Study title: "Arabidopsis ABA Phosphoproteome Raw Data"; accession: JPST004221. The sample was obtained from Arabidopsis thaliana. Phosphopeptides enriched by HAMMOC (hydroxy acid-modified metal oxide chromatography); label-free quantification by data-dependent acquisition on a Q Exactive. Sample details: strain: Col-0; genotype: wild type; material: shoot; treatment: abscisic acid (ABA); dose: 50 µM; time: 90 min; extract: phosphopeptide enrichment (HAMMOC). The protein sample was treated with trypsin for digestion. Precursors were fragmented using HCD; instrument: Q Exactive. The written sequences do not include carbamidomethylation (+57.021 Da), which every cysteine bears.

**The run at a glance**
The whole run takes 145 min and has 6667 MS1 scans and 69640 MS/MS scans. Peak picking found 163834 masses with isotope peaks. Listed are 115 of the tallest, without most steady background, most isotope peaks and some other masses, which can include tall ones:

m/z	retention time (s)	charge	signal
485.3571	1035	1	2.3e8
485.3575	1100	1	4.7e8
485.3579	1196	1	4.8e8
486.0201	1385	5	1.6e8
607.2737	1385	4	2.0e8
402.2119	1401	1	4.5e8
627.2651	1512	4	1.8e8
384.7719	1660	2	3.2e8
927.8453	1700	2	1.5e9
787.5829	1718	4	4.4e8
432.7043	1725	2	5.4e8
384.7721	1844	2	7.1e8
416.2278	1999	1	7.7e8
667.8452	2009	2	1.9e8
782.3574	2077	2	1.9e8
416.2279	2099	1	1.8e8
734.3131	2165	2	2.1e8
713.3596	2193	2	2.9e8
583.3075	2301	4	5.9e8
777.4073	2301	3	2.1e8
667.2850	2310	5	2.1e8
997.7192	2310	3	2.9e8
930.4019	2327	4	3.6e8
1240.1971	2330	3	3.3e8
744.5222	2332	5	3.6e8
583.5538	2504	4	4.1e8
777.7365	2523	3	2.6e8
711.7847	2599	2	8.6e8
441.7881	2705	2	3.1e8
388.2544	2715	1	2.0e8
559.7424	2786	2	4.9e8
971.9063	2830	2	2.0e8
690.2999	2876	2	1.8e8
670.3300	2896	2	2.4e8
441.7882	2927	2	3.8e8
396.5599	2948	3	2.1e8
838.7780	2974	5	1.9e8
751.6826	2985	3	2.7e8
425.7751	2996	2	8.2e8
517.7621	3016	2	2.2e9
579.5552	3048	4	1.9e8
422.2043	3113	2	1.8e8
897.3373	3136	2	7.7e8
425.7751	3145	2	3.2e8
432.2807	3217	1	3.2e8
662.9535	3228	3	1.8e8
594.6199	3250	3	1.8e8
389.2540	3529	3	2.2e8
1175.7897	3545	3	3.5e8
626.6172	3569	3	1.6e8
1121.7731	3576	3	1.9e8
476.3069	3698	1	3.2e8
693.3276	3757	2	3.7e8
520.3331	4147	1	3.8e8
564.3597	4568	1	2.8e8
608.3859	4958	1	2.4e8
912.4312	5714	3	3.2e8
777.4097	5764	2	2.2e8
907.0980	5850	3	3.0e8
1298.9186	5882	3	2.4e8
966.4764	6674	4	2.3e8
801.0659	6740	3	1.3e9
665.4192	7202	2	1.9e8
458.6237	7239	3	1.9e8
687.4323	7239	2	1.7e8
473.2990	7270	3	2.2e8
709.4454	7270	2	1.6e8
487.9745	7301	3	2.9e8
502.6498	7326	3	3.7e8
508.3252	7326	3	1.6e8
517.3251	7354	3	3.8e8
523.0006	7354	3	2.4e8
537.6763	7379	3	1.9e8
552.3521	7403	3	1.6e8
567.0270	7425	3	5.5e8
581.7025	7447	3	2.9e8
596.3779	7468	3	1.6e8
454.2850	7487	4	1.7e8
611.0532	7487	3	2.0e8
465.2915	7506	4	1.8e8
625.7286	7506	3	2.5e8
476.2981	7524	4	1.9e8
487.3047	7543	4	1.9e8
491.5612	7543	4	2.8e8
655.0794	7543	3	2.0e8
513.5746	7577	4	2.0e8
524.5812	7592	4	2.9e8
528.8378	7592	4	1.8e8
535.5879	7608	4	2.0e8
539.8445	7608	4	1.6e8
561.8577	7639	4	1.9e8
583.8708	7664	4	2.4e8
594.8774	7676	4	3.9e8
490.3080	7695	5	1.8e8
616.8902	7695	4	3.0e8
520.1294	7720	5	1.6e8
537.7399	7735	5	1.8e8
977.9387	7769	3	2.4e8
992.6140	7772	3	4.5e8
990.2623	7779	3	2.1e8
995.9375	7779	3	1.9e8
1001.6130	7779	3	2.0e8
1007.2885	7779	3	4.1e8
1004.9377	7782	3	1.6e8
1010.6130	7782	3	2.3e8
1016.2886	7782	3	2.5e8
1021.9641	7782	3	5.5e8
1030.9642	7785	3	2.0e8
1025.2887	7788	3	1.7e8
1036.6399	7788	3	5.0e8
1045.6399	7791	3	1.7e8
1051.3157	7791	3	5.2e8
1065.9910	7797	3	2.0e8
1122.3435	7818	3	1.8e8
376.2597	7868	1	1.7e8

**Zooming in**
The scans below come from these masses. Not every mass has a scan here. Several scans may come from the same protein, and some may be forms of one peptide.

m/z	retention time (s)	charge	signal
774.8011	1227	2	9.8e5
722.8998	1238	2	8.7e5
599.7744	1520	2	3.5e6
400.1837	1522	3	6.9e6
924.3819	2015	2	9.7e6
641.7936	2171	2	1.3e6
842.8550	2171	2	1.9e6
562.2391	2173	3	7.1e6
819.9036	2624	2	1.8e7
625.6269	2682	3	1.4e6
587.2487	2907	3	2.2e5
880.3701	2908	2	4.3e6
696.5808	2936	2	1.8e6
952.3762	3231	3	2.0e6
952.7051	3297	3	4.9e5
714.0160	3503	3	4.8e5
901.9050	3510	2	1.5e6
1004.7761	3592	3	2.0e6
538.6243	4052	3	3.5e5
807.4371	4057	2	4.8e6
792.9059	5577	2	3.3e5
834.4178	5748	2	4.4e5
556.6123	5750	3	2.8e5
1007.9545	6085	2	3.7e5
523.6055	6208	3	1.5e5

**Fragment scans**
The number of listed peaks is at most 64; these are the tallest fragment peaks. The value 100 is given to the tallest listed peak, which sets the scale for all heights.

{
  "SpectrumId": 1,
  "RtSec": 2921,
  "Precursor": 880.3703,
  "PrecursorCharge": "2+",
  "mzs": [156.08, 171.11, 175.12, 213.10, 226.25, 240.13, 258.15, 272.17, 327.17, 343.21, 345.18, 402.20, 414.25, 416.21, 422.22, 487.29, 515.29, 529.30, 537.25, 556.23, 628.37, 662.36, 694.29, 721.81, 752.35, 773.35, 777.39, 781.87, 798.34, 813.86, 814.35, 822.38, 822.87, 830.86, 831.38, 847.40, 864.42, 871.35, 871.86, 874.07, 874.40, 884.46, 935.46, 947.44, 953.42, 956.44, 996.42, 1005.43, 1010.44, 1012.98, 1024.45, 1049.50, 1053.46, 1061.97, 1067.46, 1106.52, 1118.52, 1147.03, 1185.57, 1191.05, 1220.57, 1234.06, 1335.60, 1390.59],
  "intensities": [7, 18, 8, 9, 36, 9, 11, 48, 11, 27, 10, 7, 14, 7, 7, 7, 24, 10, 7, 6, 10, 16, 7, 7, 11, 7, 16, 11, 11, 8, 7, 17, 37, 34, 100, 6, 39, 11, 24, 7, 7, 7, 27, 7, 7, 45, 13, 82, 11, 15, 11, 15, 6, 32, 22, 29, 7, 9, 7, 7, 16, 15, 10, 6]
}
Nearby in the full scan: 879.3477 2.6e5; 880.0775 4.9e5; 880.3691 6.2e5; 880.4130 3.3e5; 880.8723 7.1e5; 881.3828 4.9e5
Call: ASVS[+79.9663]DNGNASDFTAAPR, 95%
Protein: Vesicle-associated protein 1-2 (PVA12, Q9SHC8)
Labelled peaks: 175.12 is y1, 240.13 is b3-H2O, 258.15 is b3, 272.17 is y2, 327.17 is b4-H3PO4, 343.21 is y3, 414.25 is y4, 515.29 is y5, 556.23 is b6-H3PO4, 662.36 is y6, 752.35 is y15-H3PO4++, 777.39 is y7, 798.34 is b9-H3PO4, 831.38 is prec-H3PO4++, 864.42 is y8, 871.86 is prec-NH3++, 935.46 is y9, 1049.50 is y10, 1106.52 is y11, 1220.57 is y12, 1335.60 is y13, 1390.59 is b15-H3PO4

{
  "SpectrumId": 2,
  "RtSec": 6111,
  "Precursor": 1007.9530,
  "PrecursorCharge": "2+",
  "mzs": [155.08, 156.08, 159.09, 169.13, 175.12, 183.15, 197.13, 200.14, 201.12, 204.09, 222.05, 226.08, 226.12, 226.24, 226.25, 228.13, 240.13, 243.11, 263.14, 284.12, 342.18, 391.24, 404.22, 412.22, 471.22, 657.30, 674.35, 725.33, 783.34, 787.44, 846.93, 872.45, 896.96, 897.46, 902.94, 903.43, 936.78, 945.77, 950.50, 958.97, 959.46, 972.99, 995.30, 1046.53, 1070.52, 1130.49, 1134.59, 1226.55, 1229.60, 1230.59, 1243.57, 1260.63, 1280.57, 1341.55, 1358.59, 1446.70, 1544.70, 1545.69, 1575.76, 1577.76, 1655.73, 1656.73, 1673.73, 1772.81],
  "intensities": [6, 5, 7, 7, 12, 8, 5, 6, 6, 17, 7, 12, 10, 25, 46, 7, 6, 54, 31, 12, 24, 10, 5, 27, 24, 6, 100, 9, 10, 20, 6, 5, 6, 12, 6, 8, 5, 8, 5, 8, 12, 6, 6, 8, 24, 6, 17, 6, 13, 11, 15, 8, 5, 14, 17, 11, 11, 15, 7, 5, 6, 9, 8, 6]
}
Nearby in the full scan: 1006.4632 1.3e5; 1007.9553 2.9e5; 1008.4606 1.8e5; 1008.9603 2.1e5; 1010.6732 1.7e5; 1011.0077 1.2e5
Call: NQVEWGS[+79.9663]PSYLPGEKPF, 99%
Protein: WEB family protein At5g55860 (At5g55860, Q9LVQ4)
Labelled peaks: 155.08 is int(PG), 159.09 is imm W, 200.14 is int(QV-CO), 226.08 is b2-NH3, 228.13 is int(QV), 243.11 is b2, 263.14 is y2, 284.12 is int(PGE), 342.18 is b3, 391.24 is y3, 412.22 is int(PGEK), 471.22 is b4, 657.30 is b5, 674.35 is y6, 783.34 is b7-H3PO4, 787.44 is y7, 950.50 is y8, 958.97 is prec-H3PO4++, 959.46 is prec-H3PO4++ iso1, 1130.49 is b10-H3PO4, 1134.59 is y10, 1243.57 is b11-H3PO4, 1260.63 is y12-H3PO4, 1341.55 is b11, 1358.59 is y12, 1446.70 is y13-H3PO4, 1544.70 is y13, 1575.76 is y14-H3PO4, 1655.73 is y14-H2O, 1656.73 is y14-H2O iso1, 1673.73 is y14, 1772.81 is y15

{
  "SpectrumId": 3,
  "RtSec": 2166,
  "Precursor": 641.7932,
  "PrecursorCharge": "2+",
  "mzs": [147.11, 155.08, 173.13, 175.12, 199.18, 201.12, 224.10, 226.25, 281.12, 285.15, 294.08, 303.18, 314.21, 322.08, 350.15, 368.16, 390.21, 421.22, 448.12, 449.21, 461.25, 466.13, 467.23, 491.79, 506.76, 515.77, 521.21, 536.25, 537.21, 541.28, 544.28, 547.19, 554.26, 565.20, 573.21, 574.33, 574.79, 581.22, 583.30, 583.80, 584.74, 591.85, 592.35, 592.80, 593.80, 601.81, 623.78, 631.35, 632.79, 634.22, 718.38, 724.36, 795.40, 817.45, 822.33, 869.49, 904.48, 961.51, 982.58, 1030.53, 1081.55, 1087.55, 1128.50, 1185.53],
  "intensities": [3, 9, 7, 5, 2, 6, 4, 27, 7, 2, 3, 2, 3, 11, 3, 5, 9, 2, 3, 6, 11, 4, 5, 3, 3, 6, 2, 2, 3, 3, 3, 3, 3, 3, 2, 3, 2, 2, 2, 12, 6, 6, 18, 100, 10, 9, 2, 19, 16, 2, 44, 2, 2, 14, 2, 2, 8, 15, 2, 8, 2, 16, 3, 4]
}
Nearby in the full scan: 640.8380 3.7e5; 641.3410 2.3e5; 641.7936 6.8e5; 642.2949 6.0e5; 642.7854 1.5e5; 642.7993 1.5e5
Call: PGS[+79.9663]GSVSGLASQR, 99%
Protein: Phosphatidylserine decarboxylase proenzyme 2 (PSD2, A0A7G2F3P2)
Labelled peaks: 155.08 is b2, 175.12 is y1, 224.10 is b3-H3PO4, 281.12 is b4-H3PO4, 294.08 is a3, 303.18 is y2, 322.08 is b3, 368.16 is b5-H3PO4, 390.21 is y3, 448.12 is b5-H2O, 461.25 is y4, 466.13 is b5, 467.23 is b6-H3PO4, 515.77 is y11-H3PO4++, 537.21 is a6, 544.28 is y12-H3PO4++, 547.19 is b6-H2O, 554.26 is b7-H3PO4, 565.20 is b6, 574.33 is y5, 592.80 is prec-H3PO4++, 631.35 is y6, 632.79 is prec-H2O++, 634.22 is b7-H2O, 718.38 is y7, 724.36 is b9-H3PO4, 795.40 is b10-H3PO4, 817.45 is y8, 822.33 is b9, 904.48 is y9, 961.51 is y10, 1030.53 is y11-H3PO4, 1087.55 is y12-H3PO4, 1128.50 is y11, 1185.53 is y12

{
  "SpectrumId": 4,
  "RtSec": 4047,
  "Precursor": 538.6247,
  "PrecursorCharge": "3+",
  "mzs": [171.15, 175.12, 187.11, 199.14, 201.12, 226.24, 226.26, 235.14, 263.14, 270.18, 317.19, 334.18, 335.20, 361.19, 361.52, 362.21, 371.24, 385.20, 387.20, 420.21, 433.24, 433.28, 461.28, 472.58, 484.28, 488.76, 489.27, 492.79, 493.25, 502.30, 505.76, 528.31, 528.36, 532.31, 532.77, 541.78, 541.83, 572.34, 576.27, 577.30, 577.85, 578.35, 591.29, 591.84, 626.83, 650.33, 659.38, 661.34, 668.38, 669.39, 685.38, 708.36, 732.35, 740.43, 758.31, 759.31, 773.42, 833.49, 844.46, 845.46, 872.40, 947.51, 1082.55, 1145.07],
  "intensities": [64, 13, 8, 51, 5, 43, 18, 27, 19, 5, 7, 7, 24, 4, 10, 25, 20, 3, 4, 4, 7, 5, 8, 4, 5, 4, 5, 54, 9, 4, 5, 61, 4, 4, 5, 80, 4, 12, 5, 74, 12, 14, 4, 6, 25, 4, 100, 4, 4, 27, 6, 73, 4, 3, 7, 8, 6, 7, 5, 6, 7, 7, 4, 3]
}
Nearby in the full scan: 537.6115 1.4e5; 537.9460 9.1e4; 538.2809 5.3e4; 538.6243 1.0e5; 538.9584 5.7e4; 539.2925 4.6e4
Call: VVYVAPPRPPS[+79.9663]PVR, 99%
Protein: Vesicle-associated protein 1-2 (PVA12, Q9SHC8)
Labelled peaks: 171.15 is a2, 175.12 is y1, 199.14 is b2, 235.14 is int(VY-CO), 263.14 is int(VY), 334.18 is int(YVA), 362.21 is b3, 371.24 is y3, 433.24 is int(VYVA), 433.28 is a4, 461.28 is b4, 472.58 is y12+++, 492.79 is y9-H3PO4++, 493.25 is y8++, 528.31 is y10-H3PO4++, 532.31 is b5, 532.77 is y9-H2O++, 541.78 is y9++, 577.30 is y10++, 577.85 is y11-H3PO4++, 578.35 is y11-H3PO4++ iso1, 626.83 is y11++, 659.38 is y12-H3PO4++, 708.36 is y12++, 732.35 is y6, 1082.55 is y9

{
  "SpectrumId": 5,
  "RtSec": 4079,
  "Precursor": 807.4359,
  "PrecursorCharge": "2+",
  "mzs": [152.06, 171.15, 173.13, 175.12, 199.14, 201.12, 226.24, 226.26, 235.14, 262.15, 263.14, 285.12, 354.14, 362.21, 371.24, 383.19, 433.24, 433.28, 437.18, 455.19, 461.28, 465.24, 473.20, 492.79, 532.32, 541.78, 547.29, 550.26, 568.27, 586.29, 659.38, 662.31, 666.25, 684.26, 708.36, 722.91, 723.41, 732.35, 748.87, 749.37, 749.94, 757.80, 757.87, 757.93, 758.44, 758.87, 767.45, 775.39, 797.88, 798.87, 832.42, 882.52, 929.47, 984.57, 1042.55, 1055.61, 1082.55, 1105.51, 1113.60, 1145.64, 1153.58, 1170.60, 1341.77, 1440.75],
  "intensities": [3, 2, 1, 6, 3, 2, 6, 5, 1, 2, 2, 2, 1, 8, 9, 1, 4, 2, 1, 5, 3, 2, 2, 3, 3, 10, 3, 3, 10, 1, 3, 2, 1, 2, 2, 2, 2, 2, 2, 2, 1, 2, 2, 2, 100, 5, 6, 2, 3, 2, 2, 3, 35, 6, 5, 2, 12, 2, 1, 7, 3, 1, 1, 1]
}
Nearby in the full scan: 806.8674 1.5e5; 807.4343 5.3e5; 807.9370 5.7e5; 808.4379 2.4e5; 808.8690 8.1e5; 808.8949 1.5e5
The same neutral mass as scan 4, at another charge. The peaks in common include scan 4's b4, b5, y1, y3, y6, y9, y9++ and y12++.
Call: VVYVAPPRPPS[+79.9663]PVR, 99%
Protein: Vesicle-associated protein 1-2 (PVA12, Q9SHC8)
Labelled peaks: 171.15 is a2, 175.12 is y1, 199.14 is b2, 235.14 is int(VY-CO), 263.14 is int(VY), 362.21 is b3, 371.24 is y3, 433.24 is int(VYVA), 433.28 is a4, 461.28 is b4, 492.79 is y9-H3PO4++, 532.32 is b5, 541.78 is y9++, 659.38 is y12-H3PO4++, 708.36 is y12++, 732.35 is y6, 758.44 is prec-H3PO4++, 882.52 is b8, 984.57 is y9-H3PO4, 1055.61 is y10-H3PO4, 1082.55 is y9, 1145.64 is b11-H3PO4, 1153.58 is y10, 1341.77 is b13-H3PO4

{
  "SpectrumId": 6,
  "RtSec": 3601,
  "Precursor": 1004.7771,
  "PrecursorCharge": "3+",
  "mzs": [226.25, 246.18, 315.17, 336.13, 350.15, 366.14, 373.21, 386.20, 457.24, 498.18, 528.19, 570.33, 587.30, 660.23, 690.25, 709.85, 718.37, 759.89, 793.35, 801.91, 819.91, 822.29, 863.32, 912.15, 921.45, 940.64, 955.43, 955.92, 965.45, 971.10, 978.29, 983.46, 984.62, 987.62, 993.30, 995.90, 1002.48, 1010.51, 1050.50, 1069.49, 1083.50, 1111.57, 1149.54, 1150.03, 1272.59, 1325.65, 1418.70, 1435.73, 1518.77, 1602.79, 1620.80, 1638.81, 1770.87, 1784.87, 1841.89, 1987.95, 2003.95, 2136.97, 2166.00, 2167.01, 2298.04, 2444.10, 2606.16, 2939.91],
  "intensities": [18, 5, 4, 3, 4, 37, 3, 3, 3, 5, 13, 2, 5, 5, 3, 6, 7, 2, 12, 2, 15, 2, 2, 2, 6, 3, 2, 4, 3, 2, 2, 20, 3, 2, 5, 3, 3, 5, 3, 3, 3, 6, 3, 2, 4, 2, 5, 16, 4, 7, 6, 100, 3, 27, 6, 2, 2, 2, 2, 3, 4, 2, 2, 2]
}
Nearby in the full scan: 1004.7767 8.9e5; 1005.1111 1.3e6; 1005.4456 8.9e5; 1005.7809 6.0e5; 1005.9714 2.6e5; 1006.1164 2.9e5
Call: unidentified

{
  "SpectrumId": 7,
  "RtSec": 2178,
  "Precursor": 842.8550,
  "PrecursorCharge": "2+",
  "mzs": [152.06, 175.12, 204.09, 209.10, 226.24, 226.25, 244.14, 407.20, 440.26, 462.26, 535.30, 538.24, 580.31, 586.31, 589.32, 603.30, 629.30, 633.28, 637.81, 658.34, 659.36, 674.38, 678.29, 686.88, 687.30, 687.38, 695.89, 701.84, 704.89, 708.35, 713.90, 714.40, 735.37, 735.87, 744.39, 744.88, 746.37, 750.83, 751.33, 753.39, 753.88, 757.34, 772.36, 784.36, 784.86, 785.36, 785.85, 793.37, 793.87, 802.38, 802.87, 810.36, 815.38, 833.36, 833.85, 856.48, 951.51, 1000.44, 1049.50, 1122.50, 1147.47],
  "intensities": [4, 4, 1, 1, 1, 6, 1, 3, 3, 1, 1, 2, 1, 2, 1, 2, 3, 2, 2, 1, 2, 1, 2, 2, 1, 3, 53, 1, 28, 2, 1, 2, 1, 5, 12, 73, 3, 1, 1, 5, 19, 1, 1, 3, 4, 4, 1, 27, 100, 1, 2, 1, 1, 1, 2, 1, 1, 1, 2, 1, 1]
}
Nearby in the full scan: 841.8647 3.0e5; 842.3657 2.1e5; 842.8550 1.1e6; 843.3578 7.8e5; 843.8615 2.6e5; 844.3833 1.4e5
Call: TLS[+79.9663]RPHS[+79.9663]IKYS[+79.9663]R, 70%; else T[+79.9663]LSRPHS[+79.9663]IKYS[+79.9663]R, 30%
The site of the modification is ambiguous.
Protein: Phosphatidylserine decarboxylase proenzyme 2 (PSD2, A0A7G2F3P2)
Labelled peaks, taking the likeliest candidate: 175.12 is y1, 244.14 is y2-H3PO4, 407.20 is y3-H3PO4, 440.26 is b4-H3PO4, 535.30 is y4-H3PO4, 538.24 is b4, 603.30 is y9-H3PO4++, 633.28 is y4, 674.38 is b6-H3PO4, 746.37 is y5, 772.36 is b6, 793.87 is prec-H3PO4++, 815.38 is y6-H3PO4, 833.85 is prec-H2O++, 1049.50 is y8-H3PO4, 1147.47 is y8

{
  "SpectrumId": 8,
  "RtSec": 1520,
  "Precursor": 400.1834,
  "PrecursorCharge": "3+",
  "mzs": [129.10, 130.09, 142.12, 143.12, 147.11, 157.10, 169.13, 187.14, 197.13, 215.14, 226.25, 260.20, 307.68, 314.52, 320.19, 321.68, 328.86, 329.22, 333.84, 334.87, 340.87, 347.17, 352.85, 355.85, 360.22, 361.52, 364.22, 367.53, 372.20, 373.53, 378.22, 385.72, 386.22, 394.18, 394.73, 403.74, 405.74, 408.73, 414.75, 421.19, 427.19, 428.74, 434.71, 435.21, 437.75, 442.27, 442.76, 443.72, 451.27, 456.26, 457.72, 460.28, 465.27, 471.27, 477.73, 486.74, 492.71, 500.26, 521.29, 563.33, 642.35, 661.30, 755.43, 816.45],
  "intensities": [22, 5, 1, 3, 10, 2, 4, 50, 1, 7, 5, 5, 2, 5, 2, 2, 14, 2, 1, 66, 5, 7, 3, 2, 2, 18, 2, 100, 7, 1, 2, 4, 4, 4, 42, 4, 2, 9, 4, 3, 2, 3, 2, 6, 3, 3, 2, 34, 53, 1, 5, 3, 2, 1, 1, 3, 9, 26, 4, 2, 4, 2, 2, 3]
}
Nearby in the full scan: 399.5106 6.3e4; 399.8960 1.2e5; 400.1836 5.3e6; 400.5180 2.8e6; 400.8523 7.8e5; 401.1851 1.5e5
Call: TLS[+79.9663]RPHS[+79.9663]IK, 99%
Protein: Phosphatidylserine decarboxylase proenzyme 2 (PSD2, A0A7G2F3P2)
Labelled peaks: 129.10 is y1-H2O, 130.09 is y1-NH3, 147.11 is y1, 187.14 is a2, 197.13 is b2-H2O, 215.14 is b2, 260.20 is y2, 329.22 is y3-H3PO4, 360.22 is y6-H3PO4++, 367.53 is prec-H3PO4+++, 394.18 is prec-H2O+++, 421.19 is b7-H3PO4++, 427.19 is y3, 443.72 is y7-H3PO4++, 477.73 is b8-H3PO4++, 492.71 is y7++, 500.26 is y8-H3PO4++, 563.33 is y5-H3PO4, 661.30 is y5

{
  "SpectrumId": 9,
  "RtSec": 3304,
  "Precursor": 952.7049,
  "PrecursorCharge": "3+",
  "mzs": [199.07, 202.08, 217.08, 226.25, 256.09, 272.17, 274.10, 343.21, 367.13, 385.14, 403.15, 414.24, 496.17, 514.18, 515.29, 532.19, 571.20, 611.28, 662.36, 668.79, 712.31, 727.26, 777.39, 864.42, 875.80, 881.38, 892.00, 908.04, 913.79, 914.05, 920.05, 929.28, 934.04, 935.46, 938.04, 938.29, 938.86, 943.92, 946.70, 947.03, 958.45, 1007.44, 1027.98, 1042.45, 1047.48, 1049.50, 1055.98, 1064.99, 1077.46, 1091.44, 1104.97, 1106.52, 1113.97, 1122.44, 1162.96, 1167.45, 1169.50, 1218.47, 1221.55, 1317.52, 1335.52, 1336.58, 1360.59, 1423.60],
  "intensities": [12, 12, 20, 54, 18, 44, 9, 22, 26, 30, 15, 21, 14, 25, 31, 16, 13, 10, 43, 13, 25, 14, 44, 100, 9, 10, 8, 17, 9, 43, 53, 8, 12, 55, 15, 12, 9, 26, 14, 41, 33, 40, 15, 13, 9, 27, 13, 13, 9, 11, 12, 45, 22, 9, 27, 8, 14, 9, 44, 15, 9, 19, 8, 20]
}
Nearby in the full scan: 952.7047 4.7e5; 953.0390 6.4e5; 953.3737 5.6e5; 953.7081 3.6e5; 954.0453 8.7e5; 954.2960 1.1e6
Relative to scan 1, the neutral mass is about 1096.37 Da heavier. The peaks in common include scan 1's y4, y5, y6, y7, y8, y9, y10 and y11.
Call: EGSEEGS[+79.9663]SPRAS[+79.9663]VSDN[+0.9840]GNASDFTAAPR, 90%
Protein: Vesicle-associated protein 1-2 (PVA12, Q9SHC8)
Labelled peaks: 199.07 is int(SE-H2O), 217.08 is int(SE), 256.09 is b3-H2O, 272.17 is y2, 274.10 is b3, 343.21 is y3, 385.14 is b4-H2O, 403.15 is b4, 414.24 is y4, 514.18 is b5-H2O, 515.29 is y5, 532.19 is b5, 571.20 is b6-H2O, 611.28 is y12++, 662.36 is y6, 668.79 is y13++, 712.31 is y14++, 777.39 is y7, 864.42 is y8, 875.80 is b16++, 920.05 is prec-H3PO4+++, 935.46 is y9, 946.70 is prec-H2O+++, 947.03 is prec-NH3+++, 958.45 is y19-H3PO4++, 1007.44 is y19++, 1049.50 is y10, 1106.52 is y11, 1113.97 is y22-H3PO4++, 1162.96 is y22++, 1221.55 is y12, 1335.52 is y25++, 1336.58 is y13, 1423.60 is y14

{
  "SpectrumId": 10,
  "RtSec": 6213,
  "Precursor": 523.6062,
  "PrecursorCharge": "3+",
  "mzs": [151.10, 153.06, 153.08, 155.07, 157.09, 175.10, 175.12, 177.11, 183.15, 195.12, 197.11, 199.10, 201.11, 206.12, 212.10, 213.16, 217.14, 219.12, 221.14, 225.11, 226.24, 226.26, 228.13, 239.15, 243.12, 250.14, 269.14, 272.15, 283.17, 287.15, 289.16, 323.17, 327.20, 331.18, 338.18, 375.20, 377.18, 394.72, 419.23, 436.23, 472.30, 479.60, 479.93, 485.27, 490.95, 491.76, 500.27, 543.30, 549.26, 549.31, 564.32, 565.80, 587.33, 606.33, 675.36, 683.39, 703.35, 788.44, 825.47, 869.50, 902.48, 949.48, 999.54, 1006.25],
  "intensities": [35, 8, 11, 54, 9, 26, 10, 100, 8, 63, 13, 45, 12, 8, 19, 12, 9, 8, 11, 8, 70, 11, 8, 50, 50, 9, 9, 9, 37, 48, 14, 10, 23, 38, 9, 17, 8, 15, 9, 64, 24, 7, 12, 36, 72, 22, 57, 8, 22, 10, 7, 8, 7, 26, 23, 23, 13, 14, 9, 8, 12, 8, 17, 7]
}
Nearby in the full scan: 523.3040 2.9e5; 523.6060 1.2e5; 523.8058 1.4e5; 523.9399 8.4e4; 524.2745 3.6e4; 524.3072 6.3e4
Call: KVLMPNLS[+79.9663]GIFNR, 99%
Protein: WEB family protein At5g55860 (At5g55860, Q9LVQ4)
Labelled peaks: 175.12 is y1, 289.16 is y2, 338.18 is y6-H3PO4++, 375.20 is int(IFN), 394.72 is y7-H3PO4++, 436.23 is y3, 472.30 is b4, 490.95 is prec-H3PO4+++, 500.27 is y9-H3PO4++, 549.26 is y9++, 549.31 is y4, 565.80 is y10-H3PO4++, 606.33 is y5, 675.36 is y6-H3PO4, 683.39 is b6, 788.44 is y7-H3PO4, 902.48 is y8-H3PO4, 999.54 is y9-H3PO4

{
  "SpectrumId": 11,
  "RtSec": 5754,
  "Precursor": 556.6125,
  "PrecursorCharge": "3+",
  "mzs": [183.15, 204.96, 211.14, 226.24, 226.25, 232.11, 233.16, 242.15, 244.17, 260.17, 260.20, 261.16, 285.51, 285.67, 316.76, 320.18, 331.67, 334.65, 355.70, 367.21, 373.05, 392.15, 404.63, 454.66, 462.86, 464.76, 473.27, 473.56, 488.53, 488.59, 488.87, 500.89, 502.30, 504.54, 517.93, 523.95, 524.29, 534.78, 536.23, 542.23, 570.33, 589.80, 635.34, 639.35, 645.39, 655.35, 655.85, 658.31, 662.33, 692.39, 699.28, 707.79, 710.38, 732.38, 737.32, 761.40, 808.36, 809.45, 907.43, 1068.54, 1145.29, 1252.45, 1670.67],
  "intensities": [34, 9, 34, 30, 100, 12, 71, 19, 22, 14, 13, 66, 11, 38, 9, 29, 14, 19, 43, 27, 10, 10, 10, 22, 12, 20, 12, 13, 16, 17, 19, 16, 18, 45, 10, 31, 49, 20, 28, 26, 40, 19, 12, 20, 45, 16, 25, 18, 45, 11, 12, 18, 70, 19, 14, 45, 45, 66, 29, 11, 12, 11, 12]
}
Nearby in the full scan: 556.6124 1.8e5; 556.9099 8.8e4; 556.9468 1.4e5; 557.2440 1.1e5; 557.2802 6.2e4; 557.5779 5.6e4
Call: FLLQCVVAS[+79.9663]PGATPK, 99%
Protein: Vesicle-associated protein 1-2 (PVA12, Q9SHC8)
Labelled peaks: 233.16 is a2, 242.15 is int(LQ), 244.17 is y2, 261.16 is b2, 285.67 is y6++, 320.18 is y7-H3PO4++, 355.70 is y8-H3PO4++, 473.27 is y5, 502.30 is b4, 523.95 is prec-H3PO4+++, 524.29 is prec-H3PO4+++ iso1, 534.78 is y11-H3PO4++, 570.33 is y6, 639.35 is y7-H3PO4, 655.35 is y13-H3PO4++, 655.85 is y13-H3PO4++ iso1, 662.33 is b5, 710.38 is y8-H3PO4, 737.32 is y7, 761.40 is b6, 808.36 is y8, 809.45 is y9-H3PO4, 907.43 is y9, 1068.54 is y11-H3PO4

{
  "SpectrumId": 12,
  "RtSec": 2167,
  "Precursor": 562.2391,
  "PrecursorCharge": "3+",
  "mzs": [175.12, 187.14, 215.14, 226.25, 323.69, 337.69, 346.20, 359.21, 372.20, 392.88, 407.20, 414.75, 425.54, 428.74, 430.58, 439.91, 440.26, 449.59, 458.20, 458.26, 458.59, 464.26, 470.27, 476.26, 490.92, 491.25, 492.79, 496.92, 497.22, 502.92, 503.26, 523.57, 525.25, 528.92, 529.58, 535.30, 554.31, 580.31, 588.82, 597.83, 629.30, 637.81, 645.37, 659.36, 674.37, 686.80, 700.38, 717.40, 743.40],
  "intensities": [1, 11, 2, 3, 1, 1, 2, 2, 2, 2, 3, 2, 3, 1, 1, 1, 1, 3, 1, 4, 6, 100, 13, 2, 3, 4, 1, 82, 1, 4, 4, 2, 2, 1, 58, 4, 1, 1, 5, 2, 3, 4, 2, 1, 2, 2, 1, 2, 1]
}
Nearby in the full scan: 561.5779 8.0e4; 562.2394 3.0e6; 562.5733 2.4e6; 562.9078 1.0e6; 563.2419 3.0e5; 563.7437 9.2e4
Call: TLS[+79.9663]RPHS[+79.9663]IKYS[+79.9663]R, 70%; else another sequence or form, 30%
Protein: Phosphatidylserine decarboxylase proenzyme 2 (PSD2, A0A7G2F3P2), if the peptide is right
Labelled peaks: 175.12 is y1, 187.14 is a2, 215.14 is b2, 337.69 is b6-H3PO4++, 407.20 is y3-H3PO4, 440.26 is b4-H3PO4, 525.25 is y8-H3PO4++, 529.58 is prec-H3PO4+++, 535.30 is y4-H3PO4, 674.37 is b6-H3PO4, 686.80 is y10-H3PO4++

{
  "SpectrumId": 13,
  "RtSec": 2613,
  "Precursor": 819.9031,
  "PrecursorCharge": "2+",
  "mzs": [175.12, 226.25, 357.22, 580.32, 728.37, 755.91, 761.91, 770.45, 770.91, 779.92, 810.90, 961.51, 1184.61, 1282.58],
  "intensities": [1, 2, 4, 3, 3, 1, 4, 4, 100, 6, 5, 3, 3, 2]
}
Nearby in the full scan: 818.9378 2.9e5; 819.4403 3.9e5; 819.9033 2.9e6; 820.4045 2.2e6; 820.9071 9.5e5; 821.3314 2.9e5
Call: LSRPGS[+79.9663]GSVSGLASQR, 55%; else another sequence or form, 45%
Protein: Phosphatidylserine decarboxylase proenzyme 2 (PSD2, A0A7G2F3P2), if the peptide is right
Labelled peaks: 175.12 is y1, 357.22 is b3, 580.32 is b6-H3PO4, 770.91 is prec-H3PO4++, 810.90 is prec-H2O++, 961.51 is y10, 1184.61 is y13-H3PO4, 1282.58 is y13

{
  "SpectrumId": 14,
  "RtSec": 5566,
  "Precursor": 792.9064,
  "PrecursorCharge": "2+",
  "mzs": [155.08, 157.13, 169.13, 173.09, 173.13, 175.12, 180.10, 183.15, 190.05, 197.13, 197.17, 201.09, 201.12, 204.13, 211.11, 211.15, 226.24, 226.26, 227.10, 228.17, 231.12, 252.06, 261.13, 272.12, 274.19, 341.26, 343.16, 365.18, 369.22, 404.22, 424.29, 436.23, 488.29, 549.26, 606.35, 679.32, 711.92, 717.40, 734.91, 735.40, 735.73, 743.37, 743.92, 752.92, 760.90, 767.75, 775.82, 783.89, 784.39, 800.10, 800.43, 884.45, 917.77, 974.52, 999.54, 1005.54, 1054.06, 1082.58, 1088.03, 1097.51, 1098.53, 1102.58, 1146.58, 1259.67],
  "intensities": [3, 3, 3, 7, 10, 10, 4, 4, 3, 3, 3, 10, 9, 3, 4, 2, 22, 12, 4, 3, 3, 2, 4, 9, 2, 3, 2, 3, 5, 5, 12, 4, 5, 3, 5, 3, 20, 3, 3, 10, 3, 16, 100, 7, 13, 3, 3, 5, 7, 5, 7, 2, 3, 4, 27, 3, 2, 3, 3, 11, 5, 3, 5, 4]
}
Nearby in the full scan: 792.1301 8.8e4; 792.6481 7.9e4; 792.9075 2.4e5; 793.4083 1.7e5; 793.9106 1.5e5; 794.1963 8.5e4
Compared with scan 10, this peptide measures about 16.00 Da heavier. The peaks in common include that scan's y1, y3 and y9++. Moved by the same mass: that scan's b4 to 488.29.
Call: KVLM[+15.9949]PNLS[+79.9663]GIFNR, 90%
Protein: WEB family protein At5g55860 (At5g55860, Q9LVQ4)
Labelled peaks: 175.12 is y1, 211.15 is b2-NH3, 228.17 is b2, 261.13 is int(LM[+15.9949]), 341.26 is b3, 424.29 is b4-CH4SO, 436.23 is y3, 488.29 is b4, 549.26 is y9++, 679.32 is y11++, 743.92 is prec-H3PO4++, 760.90 is prec-CH4SO++, 783.89 is prec-H2O++, 784.39 is prec-NH3++, 999.54 is y9-H3PO4, 1097.51 is y9, 1146.58 is y10-H3PO4, 1259.67 is y11-H3PO4

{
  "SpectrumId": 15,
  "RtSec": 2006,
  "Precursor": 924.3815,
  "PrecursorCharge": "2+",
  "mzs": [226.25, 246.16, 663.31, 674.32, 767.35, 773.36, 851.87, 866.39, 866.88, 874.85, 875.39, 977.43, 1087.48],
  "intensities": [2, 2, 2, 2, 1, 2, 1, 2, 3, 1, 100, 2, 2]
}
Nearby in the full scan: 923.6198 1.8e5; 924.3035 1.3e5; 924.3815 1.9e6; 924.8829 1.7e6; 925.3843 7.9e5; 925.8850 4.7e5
Call: FS[+79.9663]ADRVDAQDNSSEAR, 90%
Protein: Vesicle-associated protein 1-2 (PVA12, Q9SHC8)
Labelled peaks: 246.16 is y2, 663.31 is y6, 674.32 is y12++, 767.35 is y14++, 773.36 is b7-H3PO4, 875.39 is prec-H3PO4++, 977.43 is y9, 1087.48 is b10-H3PO4

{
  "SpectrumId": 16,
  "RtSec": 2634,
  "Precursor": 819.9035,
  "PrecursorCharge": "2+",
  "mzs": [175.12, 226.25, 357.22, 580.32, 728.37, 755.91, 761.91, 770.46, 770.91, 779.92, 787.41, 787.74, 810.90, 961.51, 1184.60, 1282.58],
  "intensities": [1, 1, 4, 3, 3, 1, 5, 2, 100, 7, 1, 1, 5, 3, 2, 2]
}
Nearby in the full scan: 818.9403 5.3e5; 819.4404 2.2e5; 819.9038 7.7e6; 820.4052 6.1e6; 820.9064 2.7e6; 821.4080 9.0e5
Call: LSRPGS[+79.9663]GSVSGLASQR, 55%; else another sequence or form, 45%
Protein: Phosphatidylserine decarboxylase proenzyme 2 (PSD2, A0A7G2F3P2), if the peptide is right
Labelled peaks: 175.12 is y1, 357.22 is b3, 580.32 is b6-H3PO4, 770.91 is prec-H3PO4++, 810.90 is prec-H2O++, 961.51 is y10, 1184.60 is y13-H3PO4, 1282.58 is y13

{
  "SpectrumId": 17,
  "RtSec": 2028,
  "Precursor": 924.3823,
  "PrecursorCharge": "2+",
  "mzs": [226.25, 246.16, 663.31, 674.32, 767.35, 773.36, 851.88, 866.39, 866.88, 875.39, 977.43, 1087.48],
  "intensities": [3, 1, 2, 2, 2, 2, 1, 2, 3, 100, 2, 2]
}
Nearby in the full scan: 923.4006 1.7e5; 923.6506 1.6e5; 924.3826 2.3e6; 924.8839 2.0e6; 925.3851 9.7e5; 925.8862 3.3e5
The same precursor as scan 15 and at about the same time. Shared peaks include that scan's y2, y6, y9, y12++ and y14++.
Call: FS[+79.9663]ADRVDAQDNSSEAR, 90%
Protein: Vesicle-associated protein 1-2 (PVA12, Q9SHC8)
Labelled peaks: 246.16 is y2, 663.31 is y6, 674.32 is y12++, 767.35 is y14++, 773.36 is b7-H3PO4, 875.39 is prec-H3PO4++, 977.43 is y9, 1087.48 is b10-H3PO4

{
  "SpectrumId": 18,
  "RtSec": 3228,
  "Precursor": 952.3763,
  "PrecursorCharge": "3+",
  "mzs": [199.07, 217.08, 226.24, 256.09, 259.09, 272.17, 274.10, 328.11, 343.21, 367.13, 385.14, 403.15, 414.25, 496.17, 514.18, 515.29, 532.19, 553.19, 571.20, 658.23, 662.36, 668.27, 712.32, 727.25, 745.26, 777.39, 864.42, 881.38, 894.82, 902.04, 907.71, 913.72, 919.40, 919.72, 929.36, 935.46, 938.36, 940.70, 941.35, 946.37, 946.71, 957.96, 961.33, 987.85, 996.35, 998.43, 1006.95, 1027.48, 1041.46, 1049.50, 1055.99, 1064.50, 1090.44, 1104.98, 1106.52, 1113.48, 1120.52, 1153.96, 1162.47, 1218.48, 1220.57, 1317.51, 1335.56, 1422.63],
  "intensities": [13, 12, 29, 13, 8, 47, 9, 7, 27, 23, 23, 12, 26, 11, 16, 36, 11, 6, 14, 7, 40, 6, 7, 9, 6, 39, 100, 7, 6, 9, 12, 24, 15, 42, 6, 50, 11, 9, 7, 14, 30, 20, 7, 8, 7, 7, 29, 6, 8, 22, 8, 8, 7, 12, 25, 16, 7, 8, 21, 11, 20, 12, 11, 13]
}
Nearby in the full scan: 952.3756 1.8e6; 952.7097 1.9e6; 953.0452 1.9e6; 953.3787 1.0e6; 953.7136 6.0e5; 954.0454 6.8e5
Relative to scan 9, the neutral mass is about 0.99 Da lighter. Shared peaks include that scan's y4, y5, y6, y7, y8, y9, y10 and y11. Moved by the same mass, divided by the ion's charge: scan 9's y12 to 1220.57, y14 to 1422.63, y19++ to 1006.95, y22++ to 1162.47.
Call: EGSEEGSS[+79.9663]PRAS[+79.9663]VSDNGNASDFTAAPR, 98%
Protein: Vesicle-associated protein 1-2 (PVA12, Q9SHC8)
Labelled peaks: 199.07 is int(SE-H2O), 217.08 is int(SE), 256.09 is b3-H2O, 259.09 is int(EE), 272.17 is y2, 274.10 is b3, 343.21 is y3, 385.14 is b4-H2O, 403.15 is b4, 414.25 is y4, 514.18 is b5-H2O, 515.29 is y5, 532.19 is b5, 571.20 is b6-H2O, 658.23 is b7-H2O, 662.36 is y6, 668.27 is b13-H3PO4++, 745.26 is b8-H3PO4, 777.39 is y7, 864.42 is y8, 894.82 is b17-H2O++, 919.72 is prec-H3PO4+++, 935.46 is y9, 946.37 is prec-H2O+++, 946.71 is prec-NH3+++, 957.96 is y19-H3PO4++, 996.35 is b19++, 1006.95 is y19++, 1041.46 is y20-H3PO4++, 1049.50 is y10, 1090.44 is y20++, 1106.52 is y11, 1113.48 is y22-H3PO4++, 1153.96 is y22-NH3++, 1162.47 is y22++, 1218.48 is y23-NH3++, 1220.57 is y12, 1422.63 is y14

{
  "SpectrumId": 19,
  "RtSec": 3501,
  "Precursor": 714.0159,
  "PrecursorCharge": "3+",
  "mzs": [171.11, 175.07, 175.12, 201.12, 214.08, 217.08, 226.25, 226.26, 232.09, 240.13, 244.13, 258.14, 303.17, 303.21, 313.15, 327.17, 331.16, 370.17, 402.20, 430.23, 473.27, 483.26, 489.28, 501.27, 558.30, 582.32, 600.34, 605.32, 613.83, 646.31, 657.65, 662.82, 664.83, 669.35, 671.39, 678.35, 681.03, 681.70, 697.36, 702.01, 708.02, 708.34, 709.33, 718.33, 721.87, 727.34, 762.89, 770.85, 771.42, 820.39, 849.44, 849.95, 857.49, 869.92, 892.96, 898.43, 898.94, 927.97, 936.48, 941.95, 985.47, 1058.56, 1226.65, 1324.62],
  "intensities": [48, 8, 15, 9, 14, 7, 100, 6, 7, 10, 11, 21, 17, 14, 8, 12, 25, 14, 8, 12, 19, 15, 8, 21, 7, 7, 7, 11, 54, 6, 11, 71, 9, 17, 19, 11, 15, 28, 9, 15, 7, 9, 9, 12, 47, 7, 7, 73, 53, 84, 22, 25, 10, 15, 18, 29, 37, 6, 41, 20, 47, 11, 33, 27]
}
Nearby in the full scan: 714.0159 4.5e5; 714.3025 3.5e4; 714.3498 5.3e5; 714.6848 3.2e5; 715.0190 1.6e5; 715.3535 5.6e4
Call: GISSGVVSEPASNSVIS[+79.9663]GEKR, 98%
Protein: hypothetical protein (AT9943_LOCUS9062, A0A7G2EEZ2)
Labelled peaks: 171.11 is b2, 175.07 is int(SS), 175.12 is y1, 201.12 is int(IS), 214.08 is int(SSG-H2O), 217.08 is int(SE), 232.09 is int(SSG), 240.13 is b3-H2O, 244.13 is int(SGV), 258.14 is b3, 303.21 is y2, 327.17 is b4-H2O, 331.16 is int(SSGV), 370.17 is int(PASN), 402.20 is b5, 473.27 is a6, 483.26 is b6-H2O, 489.28 is y4, 501.27 is b6, 558.30 is y5-H3PO4, 582.32 is b7-H2O, 600.34 is b7, 613.83 is y12-H3PO4++, 662.82 is y12++, 669.35 is b8-H2O, 671.39 is y6-H3PO4, 678.35 is y13-H3PO4++, 708.34 is prec-NH3+++, 718.33 is y13-H2O++, 721.87 is y14-H3PO4++, 727.34 is y13++, 770.85 is y14++, 820.39 is y15++, 849.44 is y17-H3PO4++, 849.95 is y17-H3PO4++ iso1, 857.49 is y8-H3PO4, 869.92 is y16++, 892.96 is y18-H3PO4++, 898.43 is y17++, 898.94 is y17++ iso1, 936.48 is y19-H3PO4++, 941.95 is y18++, 985.47 is y19++, 1058.56 is y10-H3PO4, 1226.65 is y12-H3PO4, 1324.62 is y12

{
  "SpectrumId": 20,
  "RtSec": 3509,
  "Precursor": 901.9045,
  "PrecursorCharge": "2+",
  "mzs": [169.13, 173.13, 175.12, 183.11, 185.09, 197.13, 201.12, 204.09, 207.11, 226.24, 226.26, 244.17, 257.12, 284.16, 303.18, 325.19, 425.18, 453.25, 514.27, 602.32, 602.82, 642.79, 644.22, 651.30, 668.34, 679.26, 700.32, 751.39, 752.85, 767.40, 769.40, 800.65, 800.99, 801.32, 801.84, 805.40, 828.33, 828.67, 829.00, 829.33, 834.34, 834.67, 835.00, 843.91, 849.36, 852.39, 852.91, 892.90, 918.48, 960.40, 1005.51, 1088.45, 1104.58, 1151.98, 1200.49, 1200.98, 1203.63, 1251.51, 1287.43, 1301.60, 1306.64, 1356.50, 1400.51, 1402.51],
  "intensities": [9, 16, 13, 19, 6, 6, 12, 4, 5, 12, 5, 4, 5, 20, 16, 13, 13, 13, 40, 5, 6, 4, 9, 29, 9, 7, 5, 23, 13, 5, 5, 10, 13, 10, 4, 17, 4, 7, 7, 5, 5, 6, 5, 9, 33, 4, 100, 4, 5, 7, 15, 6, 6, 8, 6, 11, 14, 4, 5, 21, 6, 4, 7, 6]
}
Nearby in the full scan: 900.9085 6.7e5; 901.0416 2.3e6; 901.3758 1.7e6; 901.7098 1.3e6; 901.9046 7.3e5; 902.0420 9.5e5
Call: TVS[+79.9663]ESDVSIHSTFASR, 85%; else TVSES[+79.9663]DVSIHSTFASR, 10%
The site of the modification is ambiguous.
Protein: Glutamate decarboxylase 4 (GAD4, Q9ZPS3)
Labelled peaks, taking the likeliest candidate: 173.13 is a2, 175.12 is y1, 183.11 is b2-H2O, 201.12 is b2, 651.30 is y6-NH3, 668.34 is y6, 700.32 is b7-H3PO4, 752.85 is y14-H3PO4++, 801.84 is y14++, 805.40 is y7, 852.91 is prec-H3PO4++, 892.90 is prec-H2O++, 918.48 is y8, 1005.51 is y9, 1104.58 is y10, 1306.64 is y12

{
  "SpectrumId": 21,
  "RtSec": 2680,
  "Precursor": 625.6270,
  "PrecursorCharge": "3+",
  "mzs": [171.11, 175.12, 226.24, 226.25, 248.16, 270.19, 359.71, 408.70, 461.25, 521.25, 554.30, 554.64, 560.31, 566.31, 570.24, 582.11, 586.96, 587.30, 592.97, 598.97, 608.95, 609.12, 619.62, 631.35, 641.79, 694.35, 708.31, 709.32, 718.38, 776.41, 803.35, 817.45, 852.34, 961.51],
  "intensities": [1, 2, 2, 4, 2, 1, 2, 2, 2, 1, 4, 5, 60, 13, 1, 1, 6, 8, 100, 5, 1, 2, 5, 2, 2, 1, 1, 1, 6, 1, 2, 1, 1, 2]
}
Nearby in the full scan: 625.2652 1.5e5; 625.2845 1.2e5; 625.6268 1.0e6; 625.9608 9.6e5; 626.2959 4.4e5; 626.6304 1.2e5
Against scan 3, this peptide measures about 592.29 Da heavier. Recurring here: that scan's y1, y4, y6, y7, y8 and y10.
Call: RLS[+79.9663]RPGS[+79.9663]GSVSGLASQR, 95%
Protein: Phosphatidylserine decarboxylase proenzyme 2 (PSD2, A0A7G2F3P2)
Labelled peaks: 171.11 is int(GL), 175.12 is y1, 248.16 is b4-H3PO4++, 270.19 is b2, 408.70 is b7-H3PO4++, 461.25 is y4, 570.24 is b10-H2O++, 592.97 is prec-H3PO4+++, 619.62 is prec-H2O+++, 631.35 is y6, 641.79 is y13++, 694.35 is b14-H3PO4++, 718.38 is y7, 803.35 is y15++, 817.45 is y8, 961.51 is y10

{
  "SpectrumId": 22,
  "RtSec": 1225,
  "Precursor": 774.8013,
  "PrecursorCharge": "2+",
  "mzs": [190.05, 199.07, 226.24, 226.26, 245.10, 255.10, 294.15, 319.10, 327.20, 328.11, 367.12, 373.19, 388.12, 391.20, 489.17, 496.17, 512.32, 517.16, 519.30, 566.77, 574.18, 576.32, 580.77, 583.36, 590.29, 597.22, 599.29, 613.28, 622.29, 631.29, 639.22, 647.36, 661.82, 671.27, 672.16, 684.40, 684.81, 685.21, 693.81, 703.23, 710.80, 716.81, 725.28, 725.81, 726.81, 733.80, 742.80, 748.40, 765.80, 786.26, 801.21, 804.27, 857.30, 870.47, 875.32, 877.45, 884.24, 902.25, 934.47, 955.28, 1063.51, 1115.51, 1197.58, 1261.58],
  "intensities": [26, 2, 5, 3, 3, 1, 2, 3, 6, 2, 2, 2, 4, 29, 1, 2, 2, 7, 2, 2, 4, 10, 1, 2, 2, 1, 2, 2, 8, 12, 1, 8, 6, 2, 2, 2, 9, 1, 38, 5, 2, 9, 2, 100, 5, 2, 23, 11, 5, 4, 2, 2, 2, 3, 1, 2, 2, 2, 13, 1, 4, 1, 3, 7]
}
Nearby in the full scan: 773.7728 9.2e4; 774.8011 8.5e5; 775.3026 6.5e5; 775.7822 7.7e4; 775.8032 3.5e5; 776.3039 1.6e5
Call: none found

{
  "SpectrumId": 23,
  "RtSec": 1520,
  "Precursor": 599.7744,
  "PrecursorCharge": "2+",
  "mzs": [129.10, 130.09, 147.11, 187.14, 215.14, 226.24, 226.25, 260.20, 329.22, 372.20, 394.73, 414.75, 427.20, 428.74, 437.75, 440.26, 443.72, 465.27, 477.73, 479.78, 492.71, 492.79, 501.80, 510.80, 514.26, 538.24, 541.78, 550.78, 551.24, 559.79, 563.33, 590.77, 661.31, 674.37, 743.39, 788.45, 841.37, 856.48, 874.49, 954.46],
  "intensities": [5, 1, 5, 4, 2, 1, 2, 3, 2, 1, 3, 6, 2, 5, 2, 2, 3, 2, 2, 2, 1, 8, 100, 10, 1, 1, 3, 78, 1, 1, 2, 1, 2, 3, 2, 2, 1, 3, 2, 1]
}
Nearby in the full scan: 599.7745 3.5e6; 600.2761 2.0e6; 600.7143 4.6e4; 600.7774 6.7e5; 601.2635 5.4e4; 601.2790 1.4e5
Same neutral mass as scan 8, at another charge and at about the same time. Shared peaks include scan 8's b2, y1, y2, y3, y5 and y7++.
Call: TLS[+79.9663]RPHS[+79.9663]IK, 99%
Protein: Phosphatidylserine decarboxylase proenzyme 2 (PSD2, A0A7G2F3P2)
Labelled peaks: 129.10 is y1-H2O, 130.09 is y1-NH3, 147.11 is y1, 187.14 is a2, 215.14 is b2, 260.20 is y2, 329.22 is y3-H3PO4, 427.20 is y3, 440.26 is b4-H3PO4, 443.72 is y7-H3PO4++, 477.73 is b8-H3PO4++, 492.71 is y7++, 538.24 is b4, 550.78 is prec-H3PO4++, 563.33 is y5-H3PO4, 590.77 is prec-H2O++, 661.31 is y5, 674.37 is b6-H3PO4, 841.37 is b7-H3PO4, 954.46 is b8-H3PO4

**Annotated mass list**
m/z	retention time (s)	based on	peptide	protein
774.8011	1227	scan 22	unknown	-
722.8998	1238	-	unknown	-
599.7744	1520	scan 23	TLS[+79.9663]RPHS[+79.9663]IK	PSD2
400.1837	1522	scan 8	TLS[+79.9663]RPHS[+79.9663]IK	PSD2
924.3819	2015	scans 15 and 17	FS[+79.9663]ADRVDAQDNSSEAR	PVA12
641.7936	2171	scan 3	PGS[+79.9663]GSVSGLASQR	PSD2
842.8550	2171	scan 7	TLS[+79.9663]RPHS[+79.9663]IKYS[+79.9663]R (site uncertain)	PSD2
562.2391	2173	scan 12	TLS[+79.9663]RPHS[+79.9663]IKYS[+79.9663]R (uncertain)	PSD2, if the peptide is right
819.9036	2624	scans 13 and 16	LSRPGS[+79.9663]GSVSGLASQR (uncertain)	PSD2, if the peptide is right
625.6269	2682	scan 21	RLS[+79.9663]RPGS[+79.9663]GSVSGLASQR	PSD2
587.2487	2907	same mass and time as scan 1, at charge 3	ASVS[+79.9663]DNGNASDFTAAPR	PVA12
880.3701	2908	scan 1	ASVS[+79.9663]DNGNASDFTAAPR	PVA12
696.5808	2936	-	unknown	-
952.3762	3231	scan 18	EGSEEGSS[+79.9663]PRAS[+79.9663]VSDNGNASDFTAAPR	PVA12
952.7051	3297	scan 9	EGSEEGS[+79.9663]SPRAS[+79.9663]VSDN[+0.9840]GNASDFTAAPR	PVA12
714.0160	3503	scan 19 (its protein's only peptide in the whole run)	GISSGVVSEPASNSVIS[+79.9663]GEKR	hypothetical protein (A0A7G2EEZ2) (rests on one peptide)
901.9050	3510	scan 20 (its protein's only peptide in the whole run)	TVS[+79.9663]ESDVSIHSTFASR (site uncertain)	GAD4 (rests on one peptide)
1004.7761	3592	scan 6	unknown	-
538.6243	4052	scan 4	VVYVAPPRPPS[+79.9663]PVR	PVA12
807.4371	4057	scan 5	VVYVAPPRPPS[+79.9663]PVR	PVA12
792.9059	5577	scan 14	KVLM[+15.9949]PNLS[+79.9663]GIFNR	At5g55860
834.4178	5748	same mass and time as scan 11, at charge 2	FLLQCVVAS[+79.9663]PGATPK	PVA12
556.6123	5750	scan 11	FLLQCVVAS[+79.9663]PGATPK	PVA12
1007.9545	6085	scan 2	NQVEWGS[+79.9663]PSYLPGEKPF	At5g55860
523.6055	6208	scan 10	KVLMPNLS[+79.9663]GIFNR	At5g55860

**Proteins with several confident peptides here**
- Scans 1, 4, 5, 9, 11, 15, 17 and 18: 5 peptides of Vesicle-associated protein 1-2 (PVA12, Q9SHC8). These scans cover residues 86-100 and 122-178 of its 239 residues.
- Scans 2, 10 and 14: 2 peptides of WEB family protein At5g55860 (At5g55860, Q9LVQ4). These scans cover residues 618-630 and 633-649 of its 649 residues.
- Scans 3, 7, 8, 21 and 23: 4 peptides of Phosphatidylserine decarboxylase proenzyme 2 (PSD2, A0A7G2F3P2). These scans cover residues 613-624 and 1244-1260 of its 2192 residues. Scans 12, 13 and 16 may belong here too.